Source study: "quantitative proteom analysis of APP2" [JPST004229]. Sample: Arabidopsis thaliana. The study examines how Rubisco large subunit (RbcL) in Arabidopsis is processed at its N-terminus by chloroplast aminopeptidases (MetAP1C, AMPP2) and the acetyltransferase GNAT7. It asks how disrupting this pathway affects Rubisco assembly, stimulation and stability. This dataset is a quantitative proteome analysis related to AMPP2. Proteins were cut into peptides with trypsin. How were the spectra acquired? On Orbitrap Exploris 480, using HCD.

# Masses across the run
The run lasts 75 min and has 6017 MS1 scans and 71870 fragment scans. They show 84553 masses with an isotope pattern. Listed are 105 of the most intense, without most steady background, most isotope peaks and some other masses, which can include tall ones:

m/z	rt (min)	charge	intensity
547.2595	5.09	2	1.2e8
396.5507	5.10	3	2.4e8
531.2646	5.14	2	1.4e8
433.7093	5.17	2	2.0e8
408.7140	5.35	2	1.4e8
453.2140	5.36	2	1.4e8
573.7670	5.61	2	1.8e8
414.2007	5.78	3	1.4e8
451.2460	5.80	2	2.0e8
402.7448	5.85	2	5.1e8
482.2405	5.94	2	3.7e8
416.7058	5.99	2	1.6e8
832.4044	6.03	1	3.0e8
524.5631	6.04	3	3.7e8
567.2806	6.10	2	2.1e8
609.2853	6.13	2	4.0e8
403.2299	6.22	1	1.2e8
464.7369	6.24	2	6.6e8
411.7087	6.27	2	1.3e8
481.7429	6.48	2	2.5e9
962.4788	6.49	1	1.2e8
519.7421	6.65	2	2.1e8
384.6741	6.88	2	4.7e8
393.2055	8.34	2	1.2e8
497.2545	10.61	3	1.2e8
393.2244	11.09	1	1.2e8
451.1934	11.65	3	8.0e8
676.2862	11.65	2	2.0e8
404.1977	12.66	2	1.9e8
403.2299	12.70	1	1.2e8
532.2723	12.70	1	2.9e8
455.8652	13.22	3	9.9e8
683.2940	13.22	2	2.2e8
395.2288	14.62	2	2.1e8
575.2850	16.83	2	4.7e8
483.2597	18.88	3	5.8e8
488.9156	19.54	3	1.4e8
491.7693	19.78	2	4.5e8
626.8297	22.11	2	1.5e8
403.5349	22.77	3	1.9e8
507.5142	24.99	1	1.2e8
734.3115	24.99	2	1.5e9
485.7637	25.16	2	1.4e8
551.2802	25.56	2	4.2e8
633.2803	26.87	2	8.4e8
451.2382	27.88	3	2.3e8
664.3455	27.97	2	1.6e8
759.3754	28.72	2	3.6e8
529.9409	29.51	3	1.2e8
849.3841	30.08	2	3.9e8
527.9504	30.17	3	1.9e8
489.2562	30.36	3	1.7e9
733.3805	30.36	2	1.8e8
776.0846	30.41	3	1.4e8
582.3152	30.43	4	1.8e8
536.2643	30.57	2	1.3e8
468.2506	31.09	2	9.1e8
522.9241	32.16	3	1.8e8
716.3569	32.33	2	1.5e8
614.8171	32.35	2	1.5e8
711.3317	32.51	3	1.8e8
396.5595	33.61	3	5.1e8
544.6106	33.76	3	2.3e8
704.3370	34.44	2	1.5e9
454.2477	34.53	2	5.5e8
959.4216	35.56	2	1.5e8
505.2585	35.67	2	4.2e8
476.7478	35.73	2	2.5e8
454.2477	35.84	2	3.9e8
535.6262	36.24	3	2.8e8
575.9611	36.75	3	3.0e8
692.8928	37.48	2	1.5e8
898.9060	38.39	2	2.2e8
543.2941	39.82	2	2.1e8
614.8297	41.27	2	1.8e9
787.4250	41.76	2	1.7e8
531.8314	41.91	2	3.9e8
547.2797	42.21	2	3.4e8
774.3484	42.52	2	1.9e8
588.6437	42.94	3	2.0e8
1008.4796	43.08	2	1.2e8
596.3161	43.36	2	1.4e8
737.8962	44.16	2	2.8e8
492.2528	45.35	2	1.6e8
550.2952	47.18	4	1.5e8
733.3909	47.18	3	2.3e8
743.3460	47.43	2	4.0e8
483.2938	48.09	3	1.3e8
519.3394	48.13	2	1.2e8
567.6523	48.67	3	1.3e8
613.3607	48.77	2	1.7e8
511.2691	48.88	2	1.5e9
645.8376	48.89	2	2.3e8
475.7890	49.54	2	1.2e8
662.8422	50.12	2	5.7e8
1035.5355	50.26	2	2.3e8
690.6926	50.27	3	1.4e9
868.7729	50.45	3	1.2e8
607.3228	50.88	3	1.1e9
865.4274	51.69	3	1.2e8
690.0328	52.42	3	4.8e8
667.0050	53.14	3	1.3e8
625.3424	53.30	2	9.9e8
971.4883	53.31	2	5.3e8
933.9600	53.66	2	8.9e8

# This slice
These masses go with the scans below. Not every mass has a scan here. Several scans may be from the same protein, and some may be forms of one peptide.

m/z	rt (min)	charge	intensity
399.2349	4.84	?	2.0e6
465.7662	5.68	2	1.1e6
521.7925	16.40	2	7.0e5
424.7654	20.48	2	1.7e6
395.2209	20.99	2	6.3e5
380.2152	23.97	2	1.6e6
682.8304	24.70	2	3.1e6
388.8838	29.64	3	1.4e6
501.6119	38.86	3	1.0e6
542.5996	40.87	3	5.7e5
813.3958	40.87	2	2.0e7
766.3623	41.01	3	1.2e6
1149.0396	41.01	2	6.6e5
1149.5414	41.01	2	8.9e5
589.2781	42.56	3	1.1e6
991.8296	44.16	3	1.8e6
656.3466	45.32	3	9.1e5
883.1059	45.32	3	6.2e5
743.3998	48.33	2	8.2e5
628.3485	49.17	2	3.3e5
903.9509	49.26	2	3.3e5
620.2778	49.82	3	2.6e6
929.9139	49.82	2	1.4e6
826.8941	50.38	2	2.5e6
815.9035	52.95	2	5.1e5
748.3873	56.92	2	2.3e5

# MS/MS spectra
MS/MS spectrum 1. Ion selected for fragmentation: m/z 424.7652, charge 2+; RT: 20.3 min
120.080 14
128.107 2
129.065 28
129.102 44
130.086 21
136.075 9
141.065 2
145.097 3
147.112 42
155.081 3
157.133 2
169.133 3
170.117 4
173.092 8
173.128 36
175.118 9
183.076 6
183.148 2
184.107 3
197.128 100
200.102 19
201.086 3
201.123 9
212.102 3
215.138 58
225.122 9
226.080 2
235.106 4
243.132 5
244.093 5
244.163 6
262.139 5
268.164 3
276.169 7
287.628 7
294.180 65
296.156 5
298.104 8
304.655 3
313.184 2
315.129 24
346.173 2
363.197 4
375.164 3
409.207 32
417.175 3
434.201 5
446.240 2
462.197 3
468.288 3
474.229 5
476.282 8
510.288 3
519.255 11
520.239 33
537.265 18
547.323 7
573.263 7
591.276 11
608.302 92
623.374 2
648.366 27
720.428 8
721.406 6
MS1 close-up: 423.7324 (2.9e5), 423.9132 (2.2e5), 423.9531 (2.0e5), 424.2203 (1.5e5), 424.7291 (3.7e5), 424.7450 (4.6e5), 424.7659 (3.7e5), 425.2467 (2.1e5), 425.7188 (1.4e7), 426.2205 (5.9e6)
Labelled peaks: y1 at 147.112 | y4 at 510.288 | y5 at 623.374 | y6 at 720.428 | y1-18 at 129.102 | y1-17 at 130.086 | Y immonium at 136.075
Match: KPLYSLK - high

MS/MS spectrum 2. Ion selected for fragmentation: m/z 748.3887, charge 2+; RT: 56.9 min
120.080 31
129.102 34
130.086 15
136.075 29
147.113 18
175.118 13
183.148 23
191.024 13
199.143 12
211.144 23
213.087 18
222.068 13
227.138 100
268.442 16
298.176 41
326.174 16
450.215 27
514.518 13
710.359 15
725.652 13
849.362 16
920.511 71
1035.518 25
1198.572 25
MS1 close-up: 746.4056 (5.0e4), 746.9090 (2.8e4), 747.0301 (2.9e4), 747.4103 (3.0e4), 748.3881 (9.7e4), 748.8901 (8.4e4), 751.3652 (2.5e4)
Labelled peaks: y1 at 147.113 | y4 at 450.215 | y6 at 710.359 | y8 at 920.511 | y9 at 1035.518 | b2 at 227.138 | b3 at 298.176 | y1-18 at 129.102 | y1-17 at 130.086 | a2 at 199.143 | int PL-28 at 183.148 | int PL at 211.144 | int DP at 213.087 | F immonium at 120.080 | Y immonium at 136.075
Match: (+42.01)-ALAYDPLFITSDK - very high

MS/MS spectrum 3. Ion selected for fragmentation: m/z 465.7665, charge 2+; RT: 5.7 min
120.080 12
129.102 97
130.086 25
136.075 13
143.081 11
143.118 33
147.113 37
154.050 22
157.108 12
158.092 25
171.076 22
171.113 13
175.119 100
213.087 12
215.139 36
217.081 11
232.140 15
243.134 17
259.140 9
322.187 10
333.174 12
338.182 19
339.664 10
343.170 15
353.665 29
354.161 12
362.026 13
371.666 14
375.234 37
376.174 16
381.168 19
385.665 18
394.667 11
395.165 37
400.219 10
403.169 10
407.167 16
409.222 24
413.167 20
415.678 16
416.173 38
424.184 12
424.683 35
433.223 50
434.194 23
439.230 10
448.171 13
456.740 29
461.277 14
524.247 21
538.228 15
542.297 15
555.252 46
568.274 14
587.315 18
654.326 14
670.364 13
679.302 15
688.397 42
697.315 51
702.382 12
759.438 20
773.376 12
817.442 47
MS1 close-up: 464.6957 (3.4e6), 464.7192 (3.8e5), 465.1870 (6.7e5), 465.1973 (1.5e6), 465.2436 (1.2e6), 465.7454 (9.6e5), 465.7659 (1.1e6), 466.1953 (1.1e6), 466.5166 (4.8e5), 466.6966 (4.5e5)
Labelled peaks: y1 at 147.113 | y3 at 333.174 | y4 at 461.277 | y6 at 688.397 | y7 at 817.442 | y7^2 at 409.222 | b2 at 243.134 | y1-18 at 129.102 | y1-17 at 130.086 | y7-18^2 at 400.219 | a2 at 215.139
Match: IENLKGEK - high
Probably mixed in: RGEPDVTR, 2+, precursor 465.24. Ions: y1 at 175.119 | b3 at 343.170 | y3 at 375.234 | b5 at 555.252 | y5 at 587.315 | y7 at 773.376

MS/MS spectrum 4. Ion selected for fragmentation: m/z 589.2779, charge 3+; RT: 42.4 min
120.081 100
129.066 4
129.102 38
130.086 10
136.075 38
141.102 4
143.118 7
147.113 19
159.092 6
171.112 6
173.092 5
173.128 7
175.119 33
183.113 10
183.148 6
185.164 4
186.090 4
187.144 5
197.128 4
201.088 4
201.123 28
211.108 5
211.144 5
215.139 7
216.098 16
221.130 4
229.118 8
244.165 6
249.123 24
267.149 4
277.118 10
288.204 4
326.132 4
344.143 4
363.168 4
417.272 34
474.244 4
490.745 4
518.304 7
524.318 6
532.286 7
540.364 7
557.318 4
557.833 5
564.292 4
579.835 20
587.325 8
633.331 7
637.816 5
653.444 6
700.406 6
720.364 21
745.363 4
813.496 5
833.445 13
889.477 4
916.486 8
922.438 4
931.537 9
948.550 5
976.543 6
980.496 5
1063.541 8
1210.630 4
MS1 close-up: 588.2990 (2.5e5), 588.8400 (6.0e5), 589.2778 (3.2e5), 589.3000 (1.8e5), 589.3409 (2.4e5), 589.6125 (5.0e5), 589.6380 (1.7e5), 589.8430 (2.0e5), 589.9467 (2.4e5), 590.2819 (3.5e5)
Labelled peaks: y1 at 175.119 | y4 at 518.304 | y5 at 633.331 | y6 at 720.364 | y7 at 833.445 | y8^2 at 490.745 | y10^2 at 637.816 | y12^2 at 745.363 | b2 at 277.118 | y8-64 at 916.486 | y10-64 at 1210.630 | a2 at 249.123 | int SQF at 363.168 | F immonium at 120.081
Match: FESQFFM(+15.99)ISDTNKR - very high

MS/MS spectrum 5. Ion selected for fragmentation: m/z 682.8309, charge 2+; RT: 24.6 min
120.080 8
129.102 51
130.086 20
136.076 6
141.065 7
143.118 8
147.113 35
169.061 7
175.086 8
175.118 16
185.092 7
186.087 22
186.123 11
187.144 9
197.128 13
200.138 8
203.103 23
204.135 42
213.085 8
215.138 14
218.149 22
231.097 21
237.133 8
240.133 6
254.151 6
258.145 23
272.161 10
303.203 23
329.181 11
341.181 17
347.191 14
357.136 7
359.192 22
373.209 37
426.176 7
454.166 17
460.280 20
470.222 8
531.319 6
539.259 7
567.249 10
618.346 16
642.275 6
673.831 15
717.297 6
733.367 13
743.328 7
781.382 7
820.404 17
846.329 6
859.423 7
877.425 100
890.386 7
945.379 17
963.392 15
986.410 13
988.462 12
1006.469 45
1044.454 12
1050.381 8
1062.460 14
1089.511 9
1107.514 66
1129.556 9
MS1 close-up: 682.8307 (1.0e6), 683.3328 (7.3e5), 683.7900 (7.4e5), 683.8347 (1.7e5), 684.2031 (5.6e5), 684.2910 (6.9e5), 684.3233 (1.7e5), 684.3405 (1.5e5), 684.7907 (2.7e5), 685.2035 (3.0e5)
Labelled peaks: y1 at 147.113 | y2 at 218.149 | y3 at 347.191 | y4 at 460.280 | y5 at 531.319 | y6 at 618.346 | y7 at 733.367 | y8 at 820.404 | y9 at 877.425 | y10 at 1006.469 | y11 at 1107.514 | b3 at 258.145 | b4 at 359.192 | y1-18 at 129.102 | y1-17 at 130.086 | y2-18 at 200.138 | y3-18 at 329.181 | y9-18 at 859.423 | y10-18 at 988.462 | y11-18 at 1089.511 | b3-18 at 240.133 | b4-18 at 341.181 | b5-18 at 470.222 | precursor-18^2 at 673.831 | int IT-28 at 187.144 | int IT-18 at 197.128 | int TE-28 at 203.103 | int TE-18 at 213.085 | int IT at 215.138 | int TE at 231.097 | int GIT-18 at 254.151 | int GIT at 272.161
Match: SGITEGSDSALEAK - very high

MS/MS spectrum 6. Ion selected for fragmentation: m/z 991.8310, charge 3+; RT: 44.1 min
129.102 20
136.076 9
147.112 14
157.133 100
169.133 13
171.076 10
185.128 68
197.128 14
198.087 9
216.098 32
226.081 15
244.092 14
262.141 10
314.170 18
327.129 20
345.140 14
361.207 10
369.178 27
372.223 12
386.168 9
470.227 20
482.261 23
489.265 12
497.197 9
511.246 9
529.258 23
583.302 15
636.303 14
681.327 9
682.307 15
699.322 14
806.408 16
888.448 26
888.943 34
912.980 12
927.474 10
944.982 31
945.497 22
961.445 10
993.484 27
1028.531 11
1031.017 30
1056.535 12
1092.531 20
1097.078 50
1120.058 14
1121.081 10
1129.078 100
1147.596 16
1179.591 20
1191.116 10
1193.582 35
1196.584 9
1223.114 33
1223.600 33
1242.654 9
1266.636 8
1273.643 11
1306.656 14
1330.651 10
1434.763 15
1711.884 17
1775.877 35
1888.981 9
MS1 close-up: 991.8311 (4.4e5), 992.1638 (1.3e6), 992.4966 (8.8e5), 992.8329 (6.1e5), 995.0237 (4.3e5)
Labelled peaks: y1 at 147.112 | y2 at 262.141 | y3 at 361.207 | y4 at 489.265 | y5 at 636.303 | y7 at 806.408 | y10 at 1092.531 | y11 at 1193.582 | y12 at 1306.656 | y13 at 1434.763 | y16 at 1775.877 | y16^2 at 888.448 | y17 at 1888.981 | y17^2 at 944.982 | y19^2 at 1031.017 | y21^2 at 1129.078 | y22^2 at 1179.591 | y23^2 at 1223.114 | y24^2 at 1273.643 | y25^2 at 1330.651 | b2 at 185.128 | b3 at 314.170 | b5 at 529.258 | y1-18 at 129.102 | y10-64 at 1028.531 | y16-64 at 1711.884 | y18-18^2 at 993.484 | y21-64^2 at 1097.078 | y21-18^2 at 1120.058 | y22-64^2 at 1147.596 | y23-64^2 at 1191.116 | b5-18 at 511.246 | b7-18 at 699.322 | a2 at 157.133 | int PV-28 at 169.133 | int PV at 197.128 | int NT-18 at 198.087 | int NT at 216.098 | int EN-18 at 226.081 | int EN at 244.092 | int ENT-18 at 327.129 | int ENT at 345.140 | int PVGD at 369.178 | int PEDK at 470.227 | int PVGDL at 482.261 | y16^2 M+1 at 888.943
Match: ALENTSTPVGDLPEDKLTTGQGLM(+15.99)QVDK - very high

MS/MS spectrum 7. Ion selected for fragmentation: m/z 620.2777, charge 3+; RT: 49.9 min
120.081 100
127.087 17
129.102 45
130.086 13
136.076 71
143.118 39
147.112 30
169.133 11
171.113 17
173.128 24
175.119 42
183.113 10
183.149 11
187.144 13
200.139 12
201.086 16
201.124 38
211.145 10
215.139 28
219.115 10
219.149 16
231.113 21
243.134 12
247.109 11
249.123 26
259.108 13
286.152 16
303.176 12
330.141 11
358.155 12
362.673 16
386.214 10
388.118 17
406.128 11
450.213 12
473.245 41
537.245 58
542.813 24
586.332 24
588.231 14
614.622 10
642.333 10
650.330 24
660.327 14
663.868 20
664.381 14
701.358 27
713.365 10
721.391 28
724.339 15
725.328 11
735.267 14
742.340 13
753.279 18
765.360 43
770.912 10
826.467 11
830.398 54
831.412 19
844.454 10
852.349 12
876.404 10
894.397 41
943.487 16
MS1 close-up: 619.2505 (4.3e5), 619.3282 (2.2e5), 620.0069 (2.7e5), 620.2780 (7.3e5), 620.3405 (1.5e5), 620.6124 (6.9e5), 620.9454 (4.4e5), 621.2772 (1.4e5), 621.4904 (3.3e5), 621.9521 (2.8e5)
Labelled peaks: y1 at 175.119 | y2 at 303.176 | y3 at 450.213 | y4 at 537.245 | y5 at 650.330 | y6 at 765.360 | y7 at 894.397 | b6 at 753.279 | b7 at 852.349 | y2-17 at 286.152 | y3-64 at 386.214 | y4-64 at 473.245 | y5-64 at 586.332 | y6-64 at 701.358 | y7-64 at 830.398 | y8-64 at 943.487 | b2-18 at 259.108 | b3-18 at 330.141 | b5-18 at 588.231 | b6-18 at 735.267 | a2 at 249.123 | int EEM(+15.99)-18 at 388.118 | int EEM(+15.99) at 406.128 | F immonium at 120.081
Match: EFAEEM(+15.99)VLEDISM(+15.99)QR - very high

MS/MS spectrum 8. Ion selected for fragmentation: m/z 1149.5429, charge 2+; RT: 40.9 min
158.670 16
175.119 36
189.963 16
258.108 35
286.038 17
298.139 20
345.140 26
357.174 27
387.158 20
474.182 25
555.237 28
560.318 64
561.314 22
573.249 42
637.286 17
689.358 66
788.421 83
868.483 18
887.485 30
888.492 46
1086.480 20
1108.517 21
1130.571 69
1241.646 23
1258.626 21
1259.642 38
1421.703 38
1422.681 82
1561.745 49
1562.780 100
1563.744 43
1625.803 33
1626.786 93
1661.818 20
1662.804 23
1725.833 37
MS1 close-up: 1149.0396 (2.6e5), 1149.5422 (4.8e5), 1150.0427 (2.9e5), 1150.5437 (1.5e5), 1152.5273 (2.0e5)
Labelled peaks: y1 at 175.119 | y5 at 560.318 | y6 at 689.358 | y7 at 788.421 | y8 at 887.485 | y10 at 1130.571 | y11 at 1258.626 | y12 at 1421.703 | b5 at 573.249 | y14-64 at 1561.745 | b3-18 at 298.139 | b5-18 at 555.237 | int SEQ at 345.140 | int QEV at 357.174 | int SEQE at 474.182 | y8 M+1 at 888.492
Match: VSEQEVGM(+15.99)YQNEVVESQGIR with an M+1 precursor - high

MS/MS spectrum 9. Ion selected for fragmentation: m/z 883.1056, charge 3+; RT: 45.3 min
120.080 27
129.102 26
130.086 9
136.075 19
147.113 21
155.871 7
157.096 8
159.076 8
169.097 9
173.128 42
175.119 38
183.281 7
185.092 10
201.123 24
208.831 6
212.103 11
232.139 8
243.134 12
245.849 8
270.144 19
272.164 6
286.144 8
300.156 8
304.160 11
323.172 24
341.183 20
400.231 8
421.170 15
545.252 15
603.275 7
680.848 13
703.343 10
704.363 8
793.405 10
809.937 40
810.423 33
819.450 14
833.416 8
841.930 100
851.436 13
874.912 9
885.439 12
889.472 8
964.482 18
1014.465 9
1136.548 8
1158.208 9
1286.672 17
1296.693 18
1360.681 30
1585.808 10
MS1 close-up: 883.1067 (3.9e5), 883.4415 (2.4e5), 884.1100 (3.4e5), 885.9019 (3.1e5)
Labelled peaks: y1 at 175.119 | y7 at 889.472 | y11 at 1360.681 | y11^2 at 680.848 | y13 at 1585.808 | y13^2 at 793.405 | y14^2 at 841.930 | y15^2 at 885.439 | y17^2 at 964.482 | b2 at 201.123 | y11-64 at 1296.693 | y14-17^2 at 833.416 | y20-17^2 at 1136.548 | b3-18 at 270.144 | b4-18 at 341.183 | b6-18 at 603.275 | a2 at 173.128 | int SP-28 at 157.096 | int SA at 159.076 | int SP at 185.092 | int EL at 243.134 | int PPQ at 323.172 | int SAFD at 421.170 | F immonium at 120.080
Match: SLSAFDVASSPPQPM(+15.99)NLTQDELKR - high

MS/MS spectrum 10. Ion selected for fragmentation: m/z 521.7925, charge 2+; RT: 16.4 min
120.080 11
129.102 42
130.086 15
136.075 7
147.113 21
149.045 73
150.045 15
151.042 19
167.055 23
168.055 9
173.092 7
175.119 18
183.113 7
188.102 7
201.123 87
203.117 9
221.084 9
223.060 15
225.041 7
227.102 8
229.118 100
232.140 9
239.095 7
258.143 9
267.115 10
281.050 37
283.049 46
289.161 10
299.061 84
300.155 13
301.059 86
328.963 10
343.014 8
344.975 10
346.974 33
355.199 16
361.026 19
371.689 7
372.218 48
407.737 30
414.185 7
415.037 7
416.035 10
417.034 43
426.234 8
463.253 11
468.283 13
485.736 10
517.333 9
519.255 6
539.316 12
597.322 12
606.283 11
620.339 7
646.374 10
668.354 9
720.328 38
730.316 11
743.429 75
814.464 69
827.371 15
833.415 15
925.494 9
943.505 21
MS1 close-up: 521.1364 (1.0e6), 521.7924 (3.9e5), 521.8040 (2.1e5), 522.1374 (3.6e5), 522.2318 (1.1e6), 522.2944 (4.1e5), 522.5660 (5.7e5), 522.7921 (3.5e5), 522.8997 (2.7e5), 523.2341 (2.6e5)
Labelled peaks: y1 at 147.113 | y4 at 517.333 | y5 at 646.374 | y6 at 743.429 | y6^2 at 372.218 | y7 at 814.464 | y7^2 at 407.737 | y8 at 943.505 | b2 at 229.118 | b3 at 300.155 | y1-18 at 129.102 | y1-17 at 130.086 | y2-18 at 258.143 | y8-18 at 925.494 | y8-18^2 at 463.253 | a2 at 201.123 | int PEK at 355.199 | int APEK at 426.234 | int PEKI at 468.283 | int PEKIE at 597.322
Match: VEAPEKIEK - very high

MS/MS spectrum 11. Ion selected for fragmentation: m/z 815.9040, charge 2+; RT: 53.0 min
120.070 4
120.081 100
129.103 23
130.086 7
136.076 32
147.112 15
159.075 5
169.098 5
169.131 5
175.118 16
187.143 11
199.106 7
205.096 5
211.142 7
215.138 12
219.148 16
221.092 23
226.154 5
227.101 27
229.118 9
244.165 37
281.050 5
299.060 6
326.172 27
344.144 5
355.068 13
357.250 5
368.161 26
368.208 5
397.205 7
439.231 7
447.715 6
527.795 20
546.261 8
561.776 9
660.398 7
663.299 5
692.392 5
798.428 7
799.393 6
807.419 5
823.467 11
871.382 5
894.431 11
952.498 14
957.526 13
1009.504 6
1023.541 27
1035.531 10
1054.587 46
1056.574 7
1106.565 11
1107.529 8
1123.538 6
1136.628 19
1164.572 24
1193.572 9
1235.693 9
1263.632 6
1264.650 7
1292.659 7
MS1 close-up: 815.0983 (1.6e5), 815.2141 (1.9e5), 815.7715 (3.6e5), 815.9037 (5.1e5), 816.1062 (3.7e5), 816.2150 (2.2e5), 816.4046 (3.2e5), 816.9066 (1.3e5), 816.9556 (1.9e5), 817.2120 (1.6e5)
Labelled peaks: y1 at 147.112 | y2 at 244.165 | y3 at 357.250 | y6 at 692.392 | y7 at 807.419 | y9 at 1035.531 | y10 at 1164.572 | y11 at 1263.632 | b2 at 221.092 | b3 at 368.161 | y1-18 at 129.103 | y1-17 at 130.086 | y2-18 at 226.154 | int VED at 344.144 | F immonium at 120.081 | Y immonium at 136.076
Match: YGFVEDIDSFTIPK - very high
Probably mixed in: AEEGHSLGLIDAVVPPAELVTTAR, 3+, precursor 815.77. Ions: y1 at 175.118 | y6 at 660.398 | b9 at 894.431 | y9 at 957.526 | y10 at 1054.587 | b12 at 1193.572

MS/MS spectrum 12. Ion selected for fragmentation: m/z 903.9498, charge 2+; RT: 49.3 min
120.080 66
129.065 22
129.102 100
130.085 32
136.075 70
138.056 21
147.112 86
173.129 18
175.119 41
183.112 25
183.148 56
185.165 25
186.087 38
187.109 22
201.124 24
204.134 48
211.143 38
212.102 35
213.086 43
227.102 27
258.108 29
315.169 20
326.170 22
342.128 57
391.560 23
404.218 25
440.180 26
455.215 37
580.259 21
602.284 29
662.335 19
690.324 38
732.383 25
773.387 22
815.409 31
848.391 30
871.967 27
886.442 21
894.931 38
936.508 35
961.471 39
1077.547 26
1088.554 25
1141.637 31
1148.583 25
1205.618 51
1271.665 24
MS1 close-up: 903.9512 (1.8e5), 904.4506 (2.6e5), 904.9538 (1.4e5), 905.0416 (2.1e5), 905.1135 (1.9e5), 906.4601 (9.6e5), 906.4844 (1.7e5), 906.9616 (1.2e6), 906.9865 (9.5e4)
Labelled peaks: y1 at 147.112 | y9 at 1077.547 | y10 at 1148.583 | y11 at 1205.618 | b2 at 211.143 | b3 at 326.170 | b4 at 455.215 | b5 at 602.284 | y1-18 at 129.102 | y1-17 at 130.085 | a2 at 183.148 | precursor-18^2 at 894.931 | int GAE at 258.108 | int PDE at 342.128 | F immonium at 120.080
Match: LPDEFGAEVNQLM(+15.99)SIK - high

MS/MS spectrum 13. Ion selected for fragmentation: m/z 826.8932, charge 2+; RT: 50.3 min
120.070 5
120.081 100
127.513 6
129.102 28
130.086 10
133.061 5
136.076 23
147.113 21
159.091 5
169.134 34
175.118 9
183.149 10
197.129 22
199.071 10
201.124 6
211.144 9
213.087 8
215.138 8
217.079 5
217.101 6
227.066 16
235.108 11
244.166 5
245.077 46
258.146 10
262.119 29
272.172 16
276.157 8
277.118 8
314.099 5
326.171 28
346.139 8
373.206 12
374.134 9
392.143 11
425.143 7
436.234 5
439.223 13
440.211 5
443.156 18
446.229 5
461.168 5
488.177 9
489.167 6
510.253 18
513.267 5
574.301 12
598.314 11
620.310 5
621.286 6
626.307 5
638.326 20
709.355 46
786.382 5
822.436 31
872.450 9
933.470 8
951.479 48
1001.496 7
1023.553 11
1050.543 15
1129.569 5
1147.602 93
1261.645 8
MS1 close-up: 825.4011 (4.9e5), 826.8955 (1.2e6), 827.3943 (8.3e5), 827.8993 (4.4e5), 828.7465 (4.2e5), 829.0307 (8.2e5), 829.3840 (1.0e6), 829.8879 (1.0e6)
Labelled peaks: y1 at 147.113 | y2 at 276.157 | y3 at 439.223 | y4 at 510.253 | y5 at 638.326 | y6 at 709.355 | y7 at 822.436 | y8 at 951.479 | y9 at 1050.543 | y10 at 1147.602 | y10^2 at 574.301 | y11 at 1261.645 | b2 at 245.077 | b3 at 392.143 | y1-18 at 129.102 | y1-17 at 130.086 | y2-18 at 258.146 | y5-18 at 620.310 | y5-17 at 621.286 | y8-18 at 933.470 | y10-18 at 1129.569 | b2-18 at 227.066 | b3-18 at 374.134 | b4-18 at 488.177 | b4-17 at 489.167 | a2 at 217.079 | int PV-28 at 169.134 | int PV at 197.129 | int AY at 235.108 | int FN at 262.119 | int PVE at 326.171 | int NPVE at 440.211 | F immonium at 120.081 | Y immonium at 136.076
Match: EDFNPVEIAQAYEK - very high

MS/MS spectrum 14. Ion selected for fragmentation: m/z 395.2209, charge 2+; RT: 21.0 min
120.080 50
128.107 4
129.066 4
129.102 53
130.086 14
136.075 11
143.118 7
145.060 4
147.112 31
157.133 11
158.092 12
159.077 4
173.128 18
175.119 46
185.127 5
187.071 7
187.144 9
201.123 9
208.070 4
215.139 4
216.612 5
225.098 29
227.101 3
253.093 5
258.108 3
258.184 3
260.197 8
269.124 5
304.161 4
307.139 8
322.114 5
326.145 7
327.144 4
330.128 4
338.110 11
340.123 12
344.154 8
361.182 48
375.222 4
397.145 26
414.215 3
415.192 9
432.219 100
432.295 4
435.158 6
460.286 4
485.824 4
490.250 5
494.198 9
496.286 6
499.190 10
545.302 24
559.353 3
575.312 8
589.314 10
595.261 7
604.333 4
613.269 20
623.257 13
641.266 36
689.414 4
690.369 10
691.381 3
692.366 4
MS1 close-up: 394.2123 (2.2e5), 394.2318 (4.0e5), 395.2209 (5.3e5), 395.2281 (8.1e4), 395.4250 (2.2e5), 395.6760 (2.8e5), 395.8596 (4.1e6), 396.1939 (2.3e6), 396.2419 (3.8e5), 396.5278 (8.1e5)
Labelled peaks: y1 at 147.112 | y2 at 260.197 | y3 at 375.222 | y4 at 490.250 | y5 at 589.314 | y6 at 690.369 | b2 at 201.123 | y1-18 at 129.102 | y1-17 at 130.086 | a2 at 173.128
Match: VTVDDIK - high

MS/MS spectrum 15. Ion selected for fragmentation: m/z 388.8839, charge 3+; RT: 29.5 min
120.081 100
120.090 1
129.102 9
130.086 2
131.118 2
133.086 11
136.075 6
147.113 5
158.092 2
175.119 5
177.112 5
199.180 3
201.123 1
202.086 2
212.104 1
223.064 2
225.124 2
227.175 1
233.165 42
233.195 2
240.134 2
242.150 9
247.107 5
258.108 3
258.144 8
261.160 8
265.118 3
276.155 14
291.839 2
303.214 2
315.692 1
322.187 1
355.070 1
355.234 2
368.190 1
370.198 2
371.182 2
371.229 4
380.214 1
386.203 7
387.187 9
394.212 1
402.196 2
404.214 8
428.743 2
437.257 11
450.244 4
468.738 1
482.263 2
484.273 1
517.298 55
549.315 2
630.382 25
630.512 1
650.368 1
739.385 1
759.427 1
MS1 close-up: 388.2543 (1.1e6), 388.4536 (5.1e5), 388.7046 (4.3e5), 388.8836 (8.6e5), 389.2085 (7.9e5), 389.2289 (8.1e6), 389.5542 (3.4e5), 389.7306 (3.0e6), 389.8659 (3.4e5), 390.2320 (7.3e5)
Labelled peaks: y1 at 175.119 | y2 at 322.187 | y3 at 450.244 | y4 at 549.315 | y5 at 650.368 | b4 at 402.196 | b5^2 at 258.144 | y1-17 at 158.092 | int SDAL at 387.187 | F immonium at 120.081
Match: KSDALTVQFR - very high

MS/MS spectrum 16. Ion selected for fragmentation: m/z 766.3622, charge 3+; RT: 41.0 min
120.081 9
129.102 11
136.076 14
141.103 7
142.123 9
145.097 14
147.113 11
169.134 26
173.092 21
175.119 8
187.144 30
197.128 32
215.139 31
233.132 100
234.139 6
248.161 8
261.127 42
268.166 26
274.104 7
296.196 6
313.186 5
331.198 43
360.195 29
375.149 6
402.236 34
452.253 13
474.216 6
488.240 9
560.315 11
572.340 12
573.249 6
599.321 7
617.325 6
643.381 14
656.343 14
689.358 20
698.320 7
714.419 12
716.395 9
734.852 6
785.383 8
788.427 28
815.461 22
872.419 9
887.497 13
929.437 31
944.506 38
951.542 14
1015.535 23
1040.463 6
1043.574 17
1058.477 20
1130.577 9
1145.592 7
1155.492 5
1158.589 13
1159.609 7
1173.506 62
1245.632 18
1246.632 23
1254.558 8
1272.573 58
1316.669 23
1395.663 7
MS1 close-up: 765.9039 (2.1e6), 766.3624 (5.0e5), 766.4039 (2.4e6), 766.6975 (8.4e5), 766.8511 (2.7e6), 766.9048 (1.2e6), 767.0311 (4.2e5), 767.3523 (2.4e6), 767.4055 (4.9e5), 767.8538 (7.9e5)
Labelled peaks: y1 at 175.119 | y5 at 560.315 | y6 at 689.358 | y7 at 788.427 | y8 at 887.497 | y10 at 1130.577 | b5 at 573.249 | Y immonium at 136.076
Match: VSEQEVGM(+15.99)YQNEVVESQGIR - high
Probably mixed in: M(+15.99)IVDEGSEGFGFTK, 2+, precursor 766.85. Ions: y1 at 147.113 | y2 at 248.161 | b2 at 261.127 | b3 at 360.195 | y4 at 452.253 | y5 at 599.321 | y6 at 656.343 | y7 at 785.383 | y8 at 872.419 | y9 at 929.437 | y10 at 1058.477 | y11 at 1173.506 | y12 at 1272.573

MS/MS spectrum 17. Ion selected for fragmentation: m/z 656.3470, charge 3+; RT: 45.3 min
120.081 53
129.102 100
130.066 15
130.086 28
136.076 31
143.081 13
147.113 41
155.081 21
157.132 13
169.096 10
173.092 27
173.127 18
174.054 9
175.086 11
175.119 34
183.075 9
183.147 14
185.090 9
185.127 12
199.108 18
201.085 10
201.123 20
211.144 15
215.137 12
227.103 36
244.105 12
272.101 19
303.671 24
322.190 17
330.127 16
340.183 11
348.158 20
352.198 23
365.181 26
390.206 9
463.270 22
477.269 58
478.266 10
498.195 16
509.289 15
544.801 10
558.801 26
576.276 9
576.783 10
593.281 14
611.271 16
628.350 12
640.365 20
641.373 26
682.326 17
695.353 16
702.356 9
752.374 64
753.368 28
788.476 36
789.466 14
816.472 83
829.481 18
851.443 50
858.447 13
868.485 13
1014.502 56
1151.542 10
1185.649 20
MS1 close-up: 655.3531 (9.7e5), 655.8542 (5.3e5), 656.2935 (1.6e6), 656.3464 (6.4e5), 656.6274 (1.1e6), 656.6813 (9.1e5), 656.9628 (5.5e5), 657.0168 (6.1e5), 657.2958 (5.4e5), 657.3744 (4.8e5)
Labelled peaks: y1 at 175.119 | y2 at 322.190 | y5 at 695.353 | y6 at 752.374 | y7 at 851.443 | y8 at 1014.502 | b5 at 509.289 | b6^2 at 303.671 | b7^2 at 352.198 | b8 at 816.472 | b9^2 at 477.269 | b10^2 at 558.801 | a8 at 788.476 | F immonium at 120.081 | Y immonium at 136.076
Match: RPPTGPPLHYVGPFEFR - very high

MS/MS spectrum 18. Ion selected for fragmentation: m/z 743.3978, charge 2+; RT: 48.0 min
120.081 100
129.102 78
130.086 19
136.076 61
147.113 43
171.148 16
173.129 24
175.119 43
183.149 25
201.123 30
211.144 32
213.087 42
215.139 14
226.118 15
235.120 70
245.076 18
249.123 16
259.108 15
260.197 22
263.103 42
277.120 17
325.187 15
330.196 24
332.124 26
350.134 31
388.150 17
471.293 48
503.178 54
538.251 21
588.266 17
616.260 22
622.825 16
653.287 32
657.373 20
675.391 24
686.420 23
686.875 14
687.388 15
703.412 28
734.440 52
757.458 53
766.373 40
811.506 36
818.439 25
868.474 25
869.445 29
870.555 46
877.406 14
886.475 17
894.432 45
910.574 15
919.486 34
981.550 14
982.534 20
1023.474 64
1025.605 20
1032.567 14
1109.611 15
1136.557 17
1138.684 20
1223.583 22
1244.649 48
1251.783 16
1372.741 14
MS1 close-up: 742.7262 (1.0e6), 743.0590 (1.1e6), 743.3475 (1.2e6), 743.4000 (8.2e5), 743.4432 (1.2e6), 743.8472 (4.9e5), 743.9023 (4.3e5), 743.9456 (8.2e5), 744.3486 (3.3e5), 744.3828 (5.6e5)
Labelled peaks: y1 at 147.113 | y4 at 471.293 | y6 at 686.420 | y7 at 757.458 | b2 at 259.108 | b3 at 388.150 | b4 at 503.178 | b5 at 616.260 | y1-18 at 129.102 | y1-17 at 130.086 | a5 at 588.266 | int PQV at 325.187 | F immonium at 120.081
Match: (-17.03)-QFEDILASKPQVK - very high
Probably mixed in: FDSLEQLDEFSR, 2+, precursor 743.35. Ions: y1 at 175.119 | b2 at 263.103 | b3 at 350.134 | y5 at 653.287 | y6 at 766.373 | y7 at 894.432 | y8 at 1023.474 | y9 at 1136.557 | y10 at 1223.583

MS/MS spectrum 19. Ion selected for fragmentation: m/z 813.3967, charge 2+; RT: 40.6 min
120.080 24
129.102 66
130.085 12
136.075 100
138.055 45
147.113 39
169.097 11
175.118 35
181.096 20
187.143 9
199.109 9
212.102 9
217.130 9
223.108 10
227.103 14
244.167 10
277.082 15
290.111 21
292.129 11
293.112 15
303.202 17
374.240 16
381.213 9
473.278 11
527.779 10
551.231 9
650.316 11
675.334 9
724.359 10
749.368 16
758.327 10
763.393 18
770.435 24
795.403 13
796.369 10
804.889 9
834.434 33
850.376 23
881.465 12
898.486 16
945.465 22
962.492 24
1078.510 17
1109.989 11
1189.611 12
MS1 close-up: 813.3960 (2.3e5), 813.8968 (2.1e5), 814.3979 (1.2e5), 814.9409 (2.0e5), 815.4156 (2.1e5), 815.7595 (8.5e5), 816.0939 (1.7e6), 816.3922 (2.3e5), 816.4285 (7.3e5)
Labelled peaks: y1 at 147.113 | y3 at 303.202 | y4 at 374.240 | y6 at 650.316 | y7 at 763.393 | y8 at 834.434 | y9 at 962.492 | y11 at 1189.611 | y1-18 at 129.102 | y1-17 at 130.085 | y8-64 at 770.435 | y9-17 at 945.465 | b3-18 at 290.111 | precursor-17^2 at 804.889 | Y immonium at 136.075
Match: GSYENLQAIM(+15.99)EAGVK - very high

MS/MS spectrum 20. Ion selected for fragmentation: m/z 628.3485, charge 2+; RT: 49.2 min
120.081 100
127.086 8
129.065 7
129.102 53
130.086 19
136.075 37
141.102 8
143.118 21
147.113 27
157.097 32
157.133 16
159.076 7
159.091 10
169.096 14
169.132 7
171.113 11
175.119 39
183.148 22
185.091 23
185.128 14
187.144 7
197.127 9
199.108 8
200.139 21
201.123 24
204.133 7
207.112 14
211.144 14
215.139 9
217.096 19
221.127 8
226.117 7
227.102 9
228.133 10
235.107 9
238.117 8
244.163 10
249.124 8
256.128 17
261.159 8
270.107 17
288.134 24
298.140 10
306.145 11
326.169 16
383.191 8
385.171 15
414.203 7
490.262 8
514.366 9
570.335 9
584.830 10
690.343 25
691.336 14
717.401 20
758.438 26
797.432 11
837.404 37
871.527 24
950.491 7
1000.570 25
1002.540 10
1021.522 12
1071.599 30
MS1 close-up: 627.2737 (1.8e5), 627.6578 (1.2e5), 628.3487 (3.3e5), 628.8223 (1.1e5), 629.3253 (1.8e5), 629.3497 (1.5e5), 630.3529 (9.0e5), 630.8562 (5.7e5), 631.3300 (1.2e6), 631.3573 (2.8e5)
Labelled peaks: y1 at 175.119 | y4 at 514.366 | y6 at 758.438 | y7 at 871.527 | y8 at 1000.570 | y9 at 1071.599 | y10^2 at 584.830 | b2 at 185.091 | b3 at 256.128 | b4 at 385.171 | b3-18 at 238.117 | b8-18 at 837.404 | b9-18 at 950.491 | a2 at 157.097 | a3 at 228.133 | int PAE at 298.140
Match: SPAEIEDIILR - very high
Probably mixed in: FSALFAELSDR, 2+, precursor 628.32. Ions: b2 at 235.107 | b3 at 306.145 | y4 at 490.262 | y6 at 690.343 | y9 at 1021.522

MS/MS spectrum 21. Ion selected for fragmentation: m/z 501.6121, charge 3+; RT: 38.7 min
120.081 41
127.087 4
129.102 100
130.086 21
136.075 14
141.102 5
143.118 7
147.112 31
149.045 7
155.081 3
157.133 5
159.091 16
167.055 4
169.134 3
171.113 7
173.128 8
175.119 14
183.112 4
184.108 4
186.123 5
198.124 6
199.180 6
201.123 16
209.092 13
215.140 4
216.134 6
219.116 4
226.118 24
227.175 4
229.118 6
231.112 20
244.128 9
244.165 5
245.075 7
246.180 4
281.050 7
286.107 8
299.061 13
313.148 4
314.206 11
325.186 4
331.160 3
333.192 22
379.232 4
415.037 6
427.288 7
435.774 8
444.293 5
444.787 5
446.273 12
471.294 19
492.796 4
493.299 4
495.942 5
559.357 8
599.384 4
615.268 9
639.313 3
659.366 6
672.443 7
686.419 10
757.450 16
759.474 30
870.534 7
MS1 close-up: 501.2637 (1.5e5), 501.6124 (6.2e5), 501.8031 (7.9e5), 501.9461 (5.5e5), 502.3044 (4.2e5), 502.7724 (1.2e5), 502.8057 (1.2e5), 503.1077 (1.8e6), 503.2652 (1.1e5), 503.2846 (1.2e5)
Relative to scan 18, the neutral mass is about 17.03 Da heavier. Shared peaks include that scan's y1, y4, y6 and y7.
Labelled peaks: y1 at 147.112 | y2 at 246.180 | y4 at 471.294 | y5 at 599.384 | y6 at 686.419 | y7 at 757.450 | y7^2 at 379.232 | y8 at 870.534 | y8^2 at 435.774 | y1-18 at 129.102 | y1-17 at 130.086 | b5-18 at 615.268 | precursor-17^3 at 495.942 | int PQV at 325.186 | F immonium at 120.081
Match: QFEDILASKPQVK - very high
Probably mixed in: DKSIILWK, 2+, precursor 501.80. Ions: b2 at 244.128 | b3 at 331.160 | y2 at 333.192 | y3 at 446.273 | y4 at 559.357 | y5 at 672.443 | y6 at 759.474

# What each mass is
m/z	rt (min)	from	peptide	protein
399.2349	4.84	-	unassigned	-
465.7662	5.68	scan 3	IENLKGEK	TPP2
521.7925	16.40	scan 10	VEAPEKIEK	RPL12A (or a close relative)
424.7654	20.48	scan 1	KPLYSLK	MIF21.11
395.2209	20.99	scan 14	VTVDDIK	Dienelactone hydrolase domain-containing protein (A0A178VJ10)
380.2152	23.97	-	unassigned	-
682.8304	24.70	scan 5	SGITEGSDSALEAK	MIF21.11
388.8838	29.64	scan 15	KSDALTVQFR	VHA-D
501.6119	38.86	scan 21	QFEDILASKPQVK	Dienelactone hydrolase domain-containing protein (A0A178VJ10)
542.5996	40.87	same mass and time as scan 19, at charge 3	GSYENLQAIM(+15.99)EAGVK	MIF21.11
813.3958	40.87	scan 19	GSYENLQAIM(+15.99)EAGVK	MIF21.11
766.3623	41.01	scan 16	VSEQEVGM(+15.99)YQNEVVESQGIR	MIF21.11
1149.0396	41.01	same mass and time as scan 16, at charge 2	VSEQEVGM(+15.99)YQNEVVESQGIR	MIF21.11
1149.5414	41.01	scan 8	VSEQEVGM(+15.99)YQNEVVESQGIR with an M+1 precursor	MIF21.11
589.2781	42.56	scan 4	FESQFFM(+15.99)ISDTNKR	TPP2
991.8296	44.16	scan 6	ALENTSTPVGDLPEDKLTTGQGLM(+15.99)QVDK	TPP2
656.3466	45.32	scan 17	RPPTGPPLHYVGPFEFR	MIF21.11
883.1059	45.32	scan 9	SLSAFDVASSPPQPM(+15.99)NLTQDELKR	RPI2
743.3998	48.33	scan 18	(-17.03)-QFEDILASKPQVK	Dienelactone hydrolase domain-containing protein (A0A178VJ10)
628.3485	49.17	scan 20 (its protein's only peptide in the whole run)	SPAEIEDIILR	PUB1 (rests on one peptide)
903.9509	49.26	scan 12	LPDEFGAEVNQLM(+15.99)SIK	ABCI8
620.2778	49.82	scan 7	EFAEEM(+15.99)VLEDISM(+15.99)QR	VHA-D
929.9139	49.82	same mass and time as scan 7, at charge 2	EFAEEM(+15.99)VLEDISM(+15.99)QR	VHA-D
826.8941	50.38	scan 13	EDFNPVEIAQAYEK	MIF21.11
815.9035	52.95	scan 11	YGFVEDIDSFTIPK	ABCI8
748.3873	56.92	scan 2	(+42.01)-ALAYDPLFITSDK	RPI2

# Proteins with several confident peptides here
- Scans 1, 5, 8, 13, 16, 17 and 19: 6 peptides of indole-3-glycerol-phosphate synthase (MIF21.11, Q9LUB2). These scans cover residues 43-76, 80-96, 126-132, 176-189 and 206-220 of its 379 residues.
- Scans 2 and 9: 2 peptides of Probable ribose-5-phosphate isomerase 2 (RPI2, Q9ZU38). These scans cover residues 2-38 of its 265 residues.
- Scans 3, 4 and 6: 3 peptides of Tripeptidyl-peptidase 2 (TPP2, F4JVN6). These scans cover residues 590-617, 973-986 and 1270-1277 of its 1380 residues.
- Scans 7 and 15: 2 peptides of V-type proton ATPase subunit D (VHA-D, Q9XGM1). These scans cover residues 37-46 and 224-238 of its 261 residues.
- Scans 11 and 12: 2 peptides of Iron-sulfur cluster assembly SufBD family protein ABCI8, chloroplastic (ABCI8, Q9ZS97). These scans cover residues 94-107 and 536-551 of its 557 residues.
- Scans 14, 18 and 21: 2 peptides of Dienelactone hydrolase domain-containing protein (AXX17_At3g25100, A0A178VJ10). These scans cover residues 185-191 and 215-227 of its 271 residues.